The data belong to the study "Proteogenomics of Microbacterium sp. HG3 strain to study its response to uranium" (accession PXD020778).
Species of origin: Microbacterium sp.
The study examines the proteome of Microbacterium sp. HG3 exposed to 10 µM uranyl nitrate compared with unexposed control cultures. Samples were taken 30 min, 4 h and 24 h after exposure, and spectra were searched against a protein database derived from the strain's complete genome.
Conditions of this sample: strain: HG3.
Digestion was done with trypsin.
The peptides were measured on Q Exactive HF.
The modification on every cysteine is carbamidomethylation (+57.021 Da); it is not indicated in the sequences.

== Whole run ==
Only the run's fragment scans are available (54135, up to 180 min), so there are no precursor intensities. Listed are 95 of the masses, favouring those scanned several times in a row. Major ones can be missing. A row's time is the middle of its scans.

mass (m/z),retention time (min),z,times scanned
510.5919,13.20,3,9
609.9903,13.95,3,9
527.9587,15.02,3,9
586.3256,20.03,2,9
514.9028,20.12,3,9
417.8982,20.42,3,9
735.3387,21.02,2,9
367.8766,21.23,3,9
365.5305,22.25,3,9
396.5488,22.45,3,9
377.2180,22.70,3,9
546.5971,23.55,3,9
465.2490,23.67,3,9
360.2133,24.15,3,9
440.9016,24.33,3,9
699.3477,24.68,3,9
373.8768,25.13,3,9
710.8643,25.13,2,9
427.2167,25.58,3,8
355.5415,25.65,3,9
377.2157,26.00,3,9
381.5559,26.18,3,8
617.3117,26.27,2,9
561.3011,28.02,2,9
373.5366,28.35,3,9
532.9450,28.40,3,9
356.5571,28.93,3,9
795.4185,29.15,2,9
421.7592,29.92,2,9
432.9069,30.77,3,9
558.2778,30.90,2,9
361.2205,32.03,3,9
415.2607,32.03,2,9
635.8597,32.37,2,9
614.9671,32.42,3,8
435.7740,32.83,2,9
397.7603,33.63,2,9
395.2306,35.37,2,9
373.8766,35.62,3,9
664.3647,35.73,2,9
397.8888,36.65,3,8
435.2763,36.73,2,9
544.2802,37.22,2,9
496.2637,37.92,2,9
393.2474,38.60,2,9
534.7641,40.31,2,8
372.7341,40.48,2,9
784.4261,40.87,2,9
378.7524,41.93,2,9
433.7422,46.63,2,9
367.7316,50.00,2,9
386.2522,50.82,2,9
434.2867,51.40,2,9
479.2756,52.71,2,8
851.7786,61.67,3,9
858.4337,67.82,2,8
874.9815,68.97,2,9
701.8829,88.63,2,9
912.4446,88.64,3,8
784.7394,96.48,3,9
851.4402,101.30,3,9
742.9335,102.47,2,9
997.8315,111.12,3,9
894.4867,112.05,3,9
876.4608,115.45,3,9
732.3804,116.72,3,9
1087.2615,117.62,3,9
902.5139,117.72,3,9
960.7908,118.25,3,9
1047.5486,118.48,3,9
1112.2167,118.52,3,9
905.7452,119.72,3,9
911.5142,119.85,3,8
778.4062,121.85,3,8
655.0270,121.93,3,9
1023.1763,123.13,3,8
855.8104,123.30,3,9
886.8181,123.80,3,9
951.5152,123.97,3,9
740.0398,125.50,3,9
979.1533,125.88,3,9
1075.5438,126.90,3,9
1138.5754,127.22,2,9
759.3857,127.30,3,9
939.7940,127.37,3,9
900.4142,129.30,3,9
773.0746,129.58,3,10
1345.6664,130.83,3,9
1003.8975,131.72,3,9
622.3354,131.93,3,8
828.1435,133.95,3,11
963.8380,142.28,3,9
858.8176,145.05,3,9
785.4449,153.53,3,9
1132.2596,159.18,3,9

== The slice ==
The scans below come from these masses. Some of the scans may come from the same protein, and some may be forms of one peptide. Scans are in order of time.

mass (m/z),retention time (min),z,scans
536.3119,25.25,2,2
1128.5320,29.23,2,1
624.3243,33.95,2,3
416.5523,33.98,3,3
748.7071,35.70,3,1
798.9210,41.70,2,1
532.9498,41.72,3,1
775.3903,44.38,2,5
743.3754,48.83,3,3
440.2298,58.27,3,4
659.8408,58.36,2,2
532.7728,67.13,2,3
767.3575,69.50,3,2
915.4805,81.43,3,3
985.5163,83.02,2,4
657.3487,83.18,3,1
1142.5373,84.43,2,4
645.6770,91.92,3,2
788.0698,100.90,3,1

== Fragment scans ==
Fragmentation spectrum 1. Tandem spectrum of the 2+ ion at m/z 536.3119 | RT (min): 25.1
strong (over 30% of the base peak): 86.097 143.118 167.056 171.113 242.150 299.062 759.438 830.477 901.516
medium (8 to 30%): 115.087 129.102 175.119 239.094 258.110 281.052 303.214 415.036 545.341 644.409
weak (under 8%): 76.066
Annotated peaks: 86.097 Imm-L/I; 143.118 a2+; 171.113 b2+; 175.119 y1+; 242.150 b3+; 258.110 AAD internal; 303.214 y2+; 545.341 y4+; 644.409 y5+; 759.438 y6+; 830.477 y7+; 901.516 y8+
Ranking:
1. GLAADVIEKR (prob. 99%)
Source protein: ATP-binding cassette domain-containing protein (PWF71_05685, A0AAJ5VDD9, Microbacterium maritypicum)

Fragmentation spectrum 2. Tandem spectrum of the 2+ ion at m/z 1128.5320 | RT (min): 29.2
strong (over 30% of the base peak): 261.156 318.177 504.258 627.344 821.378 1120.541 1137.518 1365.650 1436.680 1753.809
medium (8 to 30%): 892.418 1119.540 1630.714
Annotated peaks: 261.156 y2+; 318.177 y3+; 504.258 y4+; 627.344 b5+; 821.378 y7+; 892.418 y8+; 1119.540 y10+; 1120.541 y10+ isotope; 1137.518 b9+
Ranking:
1. LLERDHEEDVQASTEWGNK (prob. 80%)
2. LLERDHEEDVQSATEWGNK (prob. 10%)
Another sequence also explains some of the peaks.
Source protein: PspA/IM30 family protein (NMQ05_11045, A0ACD4B208, Microbacterium maritypicum), if the peptide is right

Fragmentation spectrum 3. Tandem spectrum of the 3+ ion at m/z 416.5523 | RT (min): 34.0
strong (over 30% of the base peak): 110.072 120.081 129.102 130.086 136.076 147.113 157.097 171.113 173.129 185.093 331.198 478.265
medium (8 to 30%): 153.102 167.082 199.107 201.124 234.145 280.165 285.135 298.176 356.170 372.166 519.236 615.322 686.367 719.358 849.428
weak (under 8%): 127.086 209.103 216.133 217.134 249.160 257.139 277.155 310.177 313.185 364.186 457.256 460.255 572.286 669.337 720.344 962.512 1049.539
Annotated peaks: 110.072 Imm-H; 120.081 Imm-F; 129.102 y1-H2O+; 130.086 y1-NH3+; 136.076 Imm-Y; 147.113 y1+; 157.097 y3-H2O++; 167.082 PS-H2O internal; 171.113 a2+; 173.129 SL-CO internal; 185.093 PS internal; 199.107 b2+; 201.124 SL internal; 209.103 AH internal; 216.133 y2-H2O+; 234.145 y2+; 249.160 LY-CO internal; 257.139 HF-CO internal; 277.155 LY internal; 280.165 PSL-H2O internal; 285.135 HF internal; 298.176 PSL internal; 313.185 y3-H2O+; 331.198 y3+; 356.170 AHF internal; 364.186 SLY internal; 372.166 YAH internal; 460.255 y4-H2O+; 478.265 y4+; 519.236 YAHF internal; 615.322 y5+; 669.337 y6-NH3+; 686.367 y6+; 849.428 y7+; 962.512 y8+; 1049.539 y9+
Ranking:
1. TPSLYAHFPSK (prob. 99%)
Source protein: TetR/AcrR family transcriptional regulator (PWF71_01855, A0AAJ5VBY1, Microbacterium maritypicum)

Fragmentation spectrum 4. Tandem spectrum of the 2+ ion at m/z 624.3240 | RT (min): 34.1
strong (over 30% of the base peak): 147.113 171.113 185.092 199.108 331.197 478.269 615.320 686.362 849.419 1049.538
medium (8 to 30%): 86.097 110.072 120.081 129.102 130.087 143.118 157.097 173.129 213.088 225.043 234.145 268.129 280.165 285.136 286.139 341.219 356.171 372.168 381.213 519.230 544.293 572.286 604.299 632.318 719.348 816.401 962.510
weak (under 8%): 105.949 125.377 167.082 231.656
Same neutral mass as scan 3, in a different charge state and at about the same time. Shared peaks include scan 3's y2+, y3+, y4+, y5+, y6+, y7+, y8+ and y9+.
Annotated peaks: 86.097 Imm-L/I; 110.072 Imm-H; 120.081 Imm-F; 129.102 y1-H2O+; 130.087 y1-NH3+; 147.113 y1+; 157.097 PS-CO internal; 167.082 PS-H2O internal; 171.113 a2+; 185.092 PS internal; 199.108 b2+; 234.145 y2+; 268.129 b3-H2O+; 285.136 HF internal; 286.139 b3+; 331.197 y3+; 356.171 AHF internal; 372.168 YAH internal; 381.213 b4-H2O+; 478.269 y4+; 615.320 y5+; 686.362 y6+; 849.419 y7+; 962.510 y8+; 1049.538 y9+
Ranking:
1. TPSLYAHFPSK (prob. 99%)
Source protein: TetR/AcrR family transcriptional regulator (PWF71_01855, A0AAJ5VBY1, Microbacterium maritypicum)

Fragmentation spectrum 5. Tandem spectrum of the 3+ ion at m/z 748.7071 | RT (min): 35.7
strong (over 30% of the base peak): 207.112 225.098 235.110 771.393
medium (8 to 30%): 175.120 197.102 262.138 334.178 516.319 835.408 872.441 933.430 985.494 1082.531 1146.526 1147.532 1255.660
Annotated peaks: 175.120 y1+; 207.112 a2+; 225.098 SH internal; 235.110 b2+; 334.178 b3+; 516.319 y4+; 835.408 y7+; 872.441 b9+; 985.494 b10+; 1082.531 y10-CH4SO+; 1146.526 y10+; 1147.532 y10+ isotope
Ranking:
1. AYVSHGGTVILSSHGM(+15.99)DLVER (prob. 90%)
Source protein: ATP-binding cassette domain-containing protein (PWF71_05685, A0AAJ5VDD9, Microbacterium maritypicum)

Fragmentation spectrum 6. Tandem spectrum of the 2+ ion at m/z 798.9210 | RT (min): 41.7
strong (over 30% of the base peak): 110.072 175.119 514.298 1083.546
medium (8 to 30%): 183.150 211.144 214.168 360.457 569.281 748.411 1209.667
Annotated peaks: 175.119 y1+; 183.150 PL-CO internal; 211.144 PL internal; 514.298 y4+; 1083.546 b11+; 1209.667 y11+
Ranking:
1. GSSRPLLAGEDPLER (prob. 60%)

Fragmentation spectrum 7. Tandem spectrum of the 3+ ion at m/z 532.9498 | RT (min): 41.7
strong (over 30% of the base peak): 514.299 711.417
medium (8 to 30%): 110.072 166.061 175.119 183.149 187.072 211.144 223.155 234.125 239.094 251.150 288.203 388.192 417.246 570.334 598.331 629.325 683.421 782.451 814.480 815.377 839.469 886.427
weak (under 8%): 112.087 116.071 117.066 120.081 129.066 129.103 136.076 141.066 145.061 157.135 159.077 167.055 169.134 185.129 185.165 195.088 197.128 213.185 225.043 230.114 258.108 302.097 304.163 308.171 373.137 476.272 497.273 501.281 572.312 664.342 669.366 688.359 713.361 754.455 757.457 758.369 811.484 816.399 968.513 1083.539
Annotated peaks: 112.087 Imm-R-NH3; 117.066 a2+; 129.066 AG internal; 145.061 b2+; 157.135 LA-CO internal; 159.077 GE-CO internal; 175.119 y1+; 183.149 PL-CO internal; 185.129 LA internal; 187.072 GE internal; 211.144 PL internal; 234.125 b5-H2O++; 258.108 AGE internal; 302.097 GED internal; 304.163 y2+; 373.137 AGED internal; 388.192 b4+; 417.246 y3+; 497.273 y4-NH3+; 514.299 y4+; 570.334 a6+; 598.331 b6+; 629.325 y5+; 683.421 a7+; 711.417 b7+; 754.455 a8+; 758.369 y6+; 782.451 b8+; 811.484 a9+; 839.469 b9+; 886.427 y8+; 968.513 b10+; 1083.539 b11+
Ranking:
1. GSSRPLLAGEDPLER (prob. 99%)

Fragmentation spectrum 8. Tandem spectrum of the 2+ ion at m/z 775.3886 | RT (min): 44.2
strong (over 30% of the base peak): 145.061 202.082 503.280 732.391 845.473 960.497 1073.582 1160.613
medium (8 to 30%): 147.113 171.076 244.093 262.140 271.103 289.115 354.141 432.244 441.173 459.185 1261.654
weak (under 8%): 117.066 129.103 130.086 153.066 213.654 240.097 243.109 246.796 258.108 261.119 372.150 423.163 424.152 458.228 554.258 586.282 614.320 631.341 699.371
Annotated peaks: 117.066 a2+; 129.103 y1-H2O+; 130.086 y1-NH3+; 145.061 b2+; 147.113 y1+; 202.082 b3+; 261.119 a4+; 262.140 y2+; 271.103 b4-H2O+; 289.115 b4+; 372.150 b5-H2O+; 432.244 y4+; 459.185 b6-H2O+; 503.280 y5+; 614.320 y6-NH3+; 631.341 y6+; 732.391 y7+; 845.473 y8+; 960.497 y9+; 1073.582 y10+; 1160.613 y11+; 1261.654 y12+
Ranking:
1. SGGSTSIDITQAGIDK (prob. 99%)
Source protein: HAD-IIB family hydrolase (NMQ05_13930, A0ACD4B4F2, Microbacterium maritypicum)

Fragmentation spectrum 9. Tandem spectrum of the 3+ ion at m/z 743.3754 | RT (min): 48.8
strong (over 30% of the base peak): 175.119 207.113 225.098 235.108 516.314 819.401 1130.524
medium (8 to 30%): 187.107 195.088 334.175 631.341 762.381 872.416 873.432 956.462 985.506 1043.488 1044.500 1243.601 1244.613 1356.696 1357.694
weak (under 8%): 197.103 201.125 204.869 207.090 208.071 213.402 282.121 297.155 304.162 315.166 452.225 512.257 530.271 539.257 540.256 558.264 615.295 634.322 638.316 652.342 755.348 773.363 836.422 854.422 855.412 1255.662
Compared with scan 5, this peptide measures about 16.00 Da lighter. Shared peaks include that scan's b2+, b3+, b10+, y1+ and y4+. Moved by the same mass: that scan's y7+ to 819.401, y10+ to 1130.524.
Annotated peaks: 175.119 y1+; 187.107 VS internal; 195.088 HG internal; 197.103 SH-CO internal; 201.125 TV internal; 207.113 a2+; 225.098 SH internal; 235.108 b2+; 282.121 SHG internal; 304.162 y2+; 315.166 GGTV internal; 334.175 b3+; 516.314 y4+; 530.271 a5+; 540.256 b5-H2O+; 558.264 b5+; 615.295 b6+; 631.341 y5+; 755.348 b8-H2O+; 762.381 y6+; 773.363 b8+; 819.401 y7+; 854.422 b9-H2O+; 872.416 b9+; 956.462 y8+; 985.506 b10+; 1043.488 y9+; 1044.500 y9+ isotope; 1130.524 y10+; 1243.601 y11+; 1244.613 y11+ isotope; 1356.696 y12+
Ranking:
1. AYVSHGGTVILSSHGMDLVER (prob. 99%)
Source protein: ATP-binding cassette domain-containing protein (PWF71_05685, A0AAJ5VDD9, Microbacterium maritypicum)

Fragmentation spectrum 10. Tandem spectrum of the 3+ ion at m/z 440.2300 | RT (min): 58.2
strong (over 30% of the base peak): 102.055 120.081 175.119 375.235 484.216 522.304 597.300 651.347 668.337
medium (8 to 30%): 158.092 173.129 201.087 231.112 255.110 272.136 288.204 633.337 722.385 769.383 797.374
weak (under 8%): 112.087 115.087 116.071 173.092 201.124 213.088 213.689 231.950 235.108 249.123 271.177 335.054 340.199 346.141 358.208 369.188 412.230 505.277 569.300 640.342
Annotated peaks: 102.055 Imm-E; 112.087 Imm-R-NH3; 120.081 Imm-F; 158.092 y1-NH3+; 173.092 AE-CO internal; 173.129 SL-CO internal; 175.119 y1+; 201.087 AE internal; 201.124 SL internal; 213.088 PD internal; 235.108 FS internal; 255.110 b2-NH3+; 271.177 y2-NH3+; 272.136 b2+; 288.204 y2+; 358.208 y3-NH3+; 369.188 b3+; 375.235 y3+; 484.216 b4+; 505.277 y4-NH3+; 522.304 y4+; 597.300 b5+; 633.337 y5-H2O+; 640.342 a6+; 651.347 y5+; 668.337 b6+; 722.385 y6+; 769.383 a7+; 797.374 b7+
Ranking:
1. DRPDLAEFSLR (prob. 99%)
Source protein: TetR/AcrR family transcriptional regulator (PWF71_01855, A0AAJ5VBY1, Microbacterium maritypicum)

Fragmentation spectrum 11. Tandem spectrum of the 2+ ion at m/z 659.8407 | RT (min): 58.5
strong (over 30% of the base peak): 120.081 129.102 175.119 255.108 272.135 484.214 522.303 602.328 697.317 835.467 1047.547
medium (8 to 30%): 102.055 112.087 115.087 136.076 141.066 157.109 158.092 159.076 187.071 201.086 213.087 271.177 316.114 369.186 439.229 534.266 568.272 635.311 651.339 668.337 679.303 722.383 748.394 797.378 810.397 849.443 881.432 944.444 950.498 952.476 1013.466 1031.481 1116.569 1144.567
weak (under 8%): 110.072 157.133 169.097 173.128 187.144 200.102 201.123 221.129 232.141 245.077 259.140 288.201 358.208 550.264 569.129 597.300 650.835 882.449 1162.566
The same neutral mass as scan 10, at another charge and at about the same time. Recurring here: that scan's b4+, b5+, b6+, b7+, y1+, y2+, y4+ and y6+.
Annotated peaks: 102.055 Imm-E; 112.087 Imm-R-NH3; 120.081 Imm-F; 157.109 y1-H2O+; 158.092 y1-NH3+; 173.128 SL-CO internal; 175.119 y1+; 201.086 AE internal; 201.123 SL internal; 213.087 PD internal; 255.108 b2-NH3+; 271.177 y2-NH3+; 272.135 b2+; 288.201 y2+; 358.208 y3-NH3+; 369.186 b3+; 484.214 b4+; 522.303 y4+; 597.300 b5+; 602.328 y10++; 650.835 precursor-H2O++; 668.337 b6+; 722.383 y6+; 797.378 b7+; 835.467 y7+; 944.444 b8+; 950.498 y8+; 1013.466 b9-H2O+; 1031.481 b9+; 1047.547 y9+; 1116.569 a10+; 1144.567 b10+
Ranking:
1. DRPDLAEFSLR (prob. 99%)
Source protein: TetR/AcrR family transcriptional regulator (PWF71_01855, A0AAJ5VBY1, Microbacterium maritypicum)
Likely interfering peptide: LKPDELAGGTFTLTNTGSR [z=3] - 534.266 y5+; 635.311 y6+; 748.394 y7+; 849.443 y8+

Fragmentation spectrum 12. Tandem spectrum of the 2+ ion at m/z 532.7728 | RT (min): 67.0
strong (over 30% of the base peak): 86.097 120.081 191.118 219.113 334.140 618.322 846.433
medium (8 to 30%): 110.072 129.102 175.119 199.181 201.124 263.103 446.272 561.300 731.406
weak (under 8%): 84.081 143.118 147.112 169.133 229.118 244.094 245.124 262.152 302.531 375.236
Annotated peaks: 86.097 Imm-L/I; 120.081 Imm-F; 175.119 y1+; 191.118 a2+; 201.124 LS internal; 219.113 b2+; 229.118 DL internal; 244.094 GDA internal; 245.124 y2-NH3+; 262.152 y2+; 263.103 FD internal; 334.140 b3+; 375.236 y3+; 446.272 y4+; 561.300 y5+; 618.322 y6+; 731.406 y7+; 846.433 y8+
Ranking:
1. AFDLGDALSR (prob. 99%)
Source protein: ATP-binding cassette domain-containing protein (PWF71_05685, A0AAJ5VDD9, Microbacterium maritypicum)

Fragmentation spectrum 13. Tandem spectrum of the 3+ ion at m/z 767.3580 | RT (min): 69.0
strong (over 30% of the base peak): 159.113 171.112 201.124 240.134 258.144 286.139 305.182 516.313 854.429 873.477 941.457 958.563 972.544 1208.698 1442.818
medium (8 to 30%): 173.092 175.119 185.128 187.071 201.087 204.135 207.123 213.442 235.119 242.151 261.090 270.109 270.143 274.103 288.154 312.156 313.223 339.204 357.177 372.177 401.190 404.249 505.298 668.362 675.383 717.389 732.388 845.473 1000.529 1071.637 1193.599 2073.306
Annotated peaks: 171.112 b2+; 204.135 y2+; 258.144 a3+; 274.103 DAS internal; 286.139 b3+; 288.154 y3-NH3+; 305.182 y3+; 357.177 b4+; 404.249 y4+; 505.298 y5+; 668.362 y6+; 854.429 y8+; 941.457 y9+
Ranking:
1. AVDASDPM(+15.99)GVADTLSGEYTVTGK (prob. 90%)
Likely interfering peptide: GISVTAEVTPHHLLLTDELVR [z=3] - 175.119 y1+; 516.313 y4+; 732.388 y6+; 845.473 y7+; 958.563 y8+; 1071.637 y9+; 1208.698 y10+; 1442.818 y12+

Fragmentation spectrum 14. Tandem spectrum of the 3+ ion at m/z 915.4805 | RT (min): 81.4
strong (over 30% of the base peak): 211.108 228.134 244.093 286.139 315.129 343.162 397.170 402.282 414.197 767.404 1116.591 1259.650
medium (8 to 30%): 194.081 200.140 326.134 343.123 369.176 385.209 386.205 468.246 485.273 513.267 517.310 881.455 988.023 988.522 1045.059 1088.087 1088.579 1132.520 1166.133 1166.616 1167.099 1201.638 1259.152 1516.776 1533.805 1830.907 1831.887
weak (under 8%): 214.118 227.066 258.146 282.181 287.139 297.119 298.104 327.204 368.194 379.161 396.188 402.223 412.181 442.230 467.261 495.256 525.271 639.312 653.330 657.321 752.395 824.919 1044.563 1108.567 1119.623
Annotated peaks: 200.140 a2+; 211.108 b2-NH3+; 214.118 NV internal; 228.134 b2+; 244.093 QD internal; 258.146 GSI internal; 286.139 DAV internal; 315.129 QDA internal; 326.134 b3-NH3+; 327.204 INV internal; 343.162 b3+; 386.205 a4+; 396.188 b4-H2O+; 397.170 b4-NH3+; 402.282 y3+; 414.197 b4+; 442.230 NVLD internal; 485.273 a5+; 495.256 b5-H2O+; 513.267 b5+; 517.310 y4+; 639.312 b7-H2O+; 657.321 b7+; 752.395 b8-H2O+; 767.404 y13++; 824.919 y14++; 881.455 y15++; 988.023 y17++; 988.522 y17++ isotope; 1044.563 y18++; 1045.059 y18++ isotope; 1088.087 y19++; 1088.579 y19++ isotope; 1116.591 y20++; 1119.623 y9+; 1201.638 y22++; 1259.152 y23++; 1259.650 y23++ isotope; 1516.776 y13-NH3+; 1533.805 y13+
Ranking:
1. VQDAVGSINVLDPTSELGRFEDKVR (prob. 99%)
Source protein: PspA/IM30 family protein (NMQ05_11045, A0ACD4B208, Microbacterium maritypicum)

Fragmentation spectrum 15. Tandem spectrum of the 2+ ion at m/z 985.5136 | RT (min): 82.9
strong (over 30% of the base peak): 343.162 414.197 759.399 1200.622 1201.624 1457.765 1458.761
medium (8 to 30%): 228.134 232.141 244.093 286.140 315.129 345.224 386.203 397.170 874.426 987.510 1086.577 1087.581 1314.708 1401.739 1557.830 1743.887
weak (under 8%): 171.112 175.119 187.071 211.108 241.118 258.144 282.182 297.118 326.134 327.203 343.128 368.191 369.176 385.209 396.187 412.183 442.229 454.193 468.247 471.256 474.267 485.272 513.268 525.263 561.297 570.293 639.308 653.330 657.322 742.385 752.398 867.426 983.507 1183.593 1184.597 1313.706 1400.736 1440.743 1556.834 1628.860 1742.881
Relative to scan 14, this peptide measures about 774.41 Da lighter. Recurring here: scan 14's b2+, b3+, b4+, b5+ and b7+. Moved by the same mass: scan 14's y9+ to 345.224 (y3+ here), y13+ to 759.399 (y7+ here).
Annotated peaks: 171.112 AV internal; 175.119 y1+; 187.071 DA internal; 211.108 b2-NH3+; 228.134 b2+; 232.141 y2+; 244.093 QD internal; 258.144 GSI internal; 286.140 DAV internal; 315.129 QDA internal; 326.134 b3-NH3+; 327.203 INV internal; 343.162 b3+; 345.224 y3+; 386.203 a4+; 396.187 b4-H2O+; 397.170 b4-NH3+; 414.197 b4+; 442.229 NVLD internal; 474.267 y4+; 485.272 a5+; 513.268 b5+; 561.297 y5+; 570.293 b6+; 639.308 b7-H2O+; 657.322 b7+; 752.398 b8-H2O+; 759.399 y7+; 867.426 b9-NH3+; 874.426 y8+; 983.507 b10+; 987.510 y9+; 1086.577 y10+; 1087.581 y10+ isotope; 1183.593 y11-NH3+; 1200.622 y11+; 1201.624 y11+ isotope; 1313.706 y12+; 1400.736 y13+; 1440.743 y14-NH3+; 1457.765 y14+; 1556.834 y15+; 1742.881 y17+
Ranking:
1. VQDAVGSINVLDPTSELGR (prob. 99%)
Source protein: PspA/IM30 family protein (NMQ05_11045, A0ACD4B208, Microbacterium maritypicum)

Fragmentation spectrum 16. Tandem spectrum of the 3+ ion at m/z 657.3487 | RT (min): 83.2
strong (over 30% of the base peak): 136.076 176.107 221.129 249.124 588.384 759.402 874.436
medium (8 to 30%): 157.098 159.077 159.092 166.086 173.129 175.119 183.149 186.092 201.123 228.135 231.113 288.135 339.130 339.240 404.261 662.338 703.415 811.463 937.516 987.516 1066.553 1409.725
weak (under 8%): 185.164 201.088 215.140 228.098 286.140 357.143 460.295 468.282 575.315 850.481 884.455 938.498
Same neutral mass as scan 15, in a different charge state and at about the same time. Shared peaks include scan 15's b2+, y1+, y7+, y8+ and y9+.
Annotated peaks: 175.119 y1+; 228.135 b2+; 662.338 y6+; 759.402 y7+; 874.436 y8+; 884.455 b9+; 987.516 y9+; 1409.725 b14+
Ranking:
1. VQDAVGSINVLDPTSELGR (prob. 90%)
Source protein: PspA/IM30 family protein (NMQ05_11045, A0ACD4B208, Microbacterium maritypicum)

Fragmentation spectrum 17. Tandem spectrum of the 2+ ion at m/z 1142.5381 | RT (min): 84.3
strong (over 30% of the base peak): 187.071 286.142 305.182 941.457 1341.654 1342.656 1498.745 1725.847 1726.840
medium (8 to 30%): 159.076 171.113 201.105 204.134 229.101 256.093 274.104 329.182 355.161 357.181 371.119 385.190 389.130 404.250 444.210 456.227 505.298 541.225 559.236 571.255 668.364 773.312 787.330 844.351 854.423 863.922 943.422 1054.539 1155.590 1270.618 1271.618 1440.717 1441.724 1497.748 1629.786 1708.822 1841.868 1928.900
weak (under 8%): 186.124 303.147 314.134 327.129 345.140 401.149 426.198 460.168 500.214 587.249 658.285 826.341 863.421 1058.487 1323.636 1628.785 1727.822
Against scan 13, this peptide measures about 15.99 Da lighter. The peaks in common include scan 13's b4+, y2+, y3+, y4+, y5+, y6+, y8+ and y9+.
Annotated peaks: 159.076 AS internal; 171.113 b2+; 186.124 y2-H2O+; 187.071 DA internal; 201.105 PM-CO internal; 204.134 y2+; 229.101 PM internal; 256.093 DAS-H2O internal; 274.104 DAS internal; 286.142 b3+; 305.182 y3+; 329.182 a4+; 357.181 b4+; 385.190 PMGV internal; 389.130 DASD internal; 401.149 DPMG internal; 404.250 y4+; 426.198 b5-H2O+; 444.210 b5+; 456.227 PMGVA internal; 505.298 y5+; 541.225 b6-H2O+; 559.236 b6+; 571.255 PMGVAD internal; 668.364 y6+; 787.330 b8+; 826.341 b9-H2O+; 844.351 b9+; 854.423 y8+; 863.421 y17++; 941.457 y9+; 943.422 b10+; 1054.539 y10+; 1155.590 y11+; 1270.618 y12+; 1271.618 y12+ isotope; 1323.636 y13-H2O+; 1341.654 y13+; 1342.656 y13+ isotope; 1440.717 y14+; 1441.724 y14+ isotope; 1497.748 y15+; 1628.785 y16+; 1708.822 y17-NH3+; 1725.847 y17+
Ranking:
1. AVDASDPMGVADTLSGEYTVTGK (prob. 99%)

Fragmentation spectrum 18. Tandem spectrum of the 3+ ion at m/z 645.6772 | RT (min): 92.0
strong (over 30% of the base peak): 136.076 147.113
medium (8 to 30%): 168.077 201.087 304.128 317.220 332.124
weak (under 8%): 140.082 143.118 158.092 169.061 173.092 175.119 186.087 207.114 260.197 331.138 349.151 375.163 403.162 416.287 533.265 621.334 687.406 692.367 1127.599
Annotated peaks: 136.076 Imm-Y; 147.113 y1+; 158.092 a2+; 168.077 b2-H2O+; 169.061 b2-NH3+; 173.092 AE-CO internal; 186.087 b2+; 201.087 AE internal; 260.197 y2+; 317.220 y3+; 331.138 b3-H2O+; 332.124 b3-NH3+; 349.151 b3+; 403.162 b4-NH3+; 416.287 y4+; 687.406 y7+
Ranking:
1. QGYAETSLREIAEAVGIK (prob. 90%)
Source protein: TetR/AcrR family transcriptional regulator (PWF71_01855, A0AAJ5VBY1, Microbacterium maritypicum)

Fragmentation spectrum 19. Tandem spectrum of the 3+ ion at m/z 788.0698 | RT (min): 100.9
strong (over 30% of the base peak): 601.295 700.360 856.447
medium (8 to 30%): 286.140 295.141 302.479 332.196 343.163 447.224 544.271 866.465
Annotated peaks: 286.140 b3+; 332.196 y4+; 343.163 b4+; 447.224 y5+; 544.271 y6+; 601.295 y7+; 700.360 y8+; 856.447 y10+; 866.465 b9-H2O+
Ranking:
1. AVDGIDLTVPAGSFYGVVGPN(+0.98)GAGK (prob. 85%)
Source protein: ATP-binding cassette domain-containing protein (PWF71_05685, A0AAJ5VDD9, Microbacterium maritypicum)

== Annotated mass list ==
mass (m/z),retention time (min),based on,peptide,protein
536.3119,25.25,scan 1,GLAADVIEKR,ATP-binding cassette domain-containing protein (A0AAJ5VDD9)
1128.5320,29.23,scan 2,LLERDHEEDVQASTEWGNK (uncertain),"PspA/IM30 family protein (A0ACD4B208), if the peptide is right"
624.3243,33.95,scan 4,TPSLYAHFPSK,TetR/AcrR family transcriptional regulator (A0AAJ5VBY1)
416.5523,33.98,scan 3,TPSLYAHFPSK,TetR/AcrR family transcriptional regulator (A0AAJ5VBY1)
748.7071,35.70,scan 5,AYVSHGGTVILSSHGM(+15.99)DLVER,ATP-binding cassette domain-containing protein (A0AAJ5VDD9)
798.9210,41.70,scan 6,GSSRPLLAGEDPLER (uncertain),-
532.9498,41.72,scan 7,GSSRPLLAGEDPLER,-
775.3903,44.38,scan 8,SGGSTSIDITQAGIDK,HAD-IIB family hydrolase (A0ACD4B4F2)
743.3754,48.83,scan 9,AYVSHGGTVILSSHGMDLVER,ATP-binding cassette domain-containing protein (A0AAJ5VDD9)
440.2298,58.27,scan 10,DRPDLAEFSLR,TetR/AcrR family transcriptional regulator (A0AAJ5VBY1)
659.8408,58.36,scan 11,DRPDLAEFSLR,TetR/AcrR family transcriptional regulator (A0AAJ5VBY1)
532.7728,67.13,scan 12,AFDLGDALSR,ATP-binding cassette domain-containing protein (A0AAJ5VDD9)
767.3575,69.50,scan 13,AVDASDPM(+15.99)GVADTLSGEYTVTGK,-
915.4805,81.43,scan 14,VQDAVGSINVLDPTSELGRFEDKVR,PspA/IM30 family protein (A0ACD4B208)
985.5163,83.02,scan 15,VQDAVGSINVLDPTSELGR,PspA/IM30 family protein (A0ACD4B208)
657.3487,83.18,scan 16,VQDAVGSINVLDPTSELGR,PspA/IM30 family protein (A0ACD4B208)
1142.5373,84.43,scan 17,AVDASDPMGVADTLSGEYTVTGK,-
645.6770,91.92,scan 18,QGYAETSLREIAEAVGIK,TetR/AcrR family transcriptional regulator (A0AAJ5VBY1)
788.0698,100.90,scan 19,AVDGIDLTVPAGSFYGVVGPN(+0.98)GAGK,ATP-binding cassette domain-containing protein (A0AAJ5VDD9)

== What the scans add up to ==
- Scans 1, 5, 9, 12 and 19: 4 peptides of ATP-binding cassette domain-containing protein (PWF71_05685, A0AAJ5VDD9, Microbacterium maritypicum). These scans cover residues 412-436, 499-508, 515-524 and 573-593 of its 646 residues.
- Scans 3, 4, 10, 11 and 18: 3 peptides of TetR/AcrR family transcriptional regulator (PWF71_01855, A0AAJ5VBY1, Microbacterium maritypicum). These scans cover residues 18-46 and 94-104 of its 193 residues.
- Scans 14, 15 and 16: 2 peptides of PspA/IM30 family protein (NMQ05_11045, A0ACD4B208, Microbacterium maritypicum). These scans cover residues 169-193 of its 247 residues. Scan 2 may belong here too.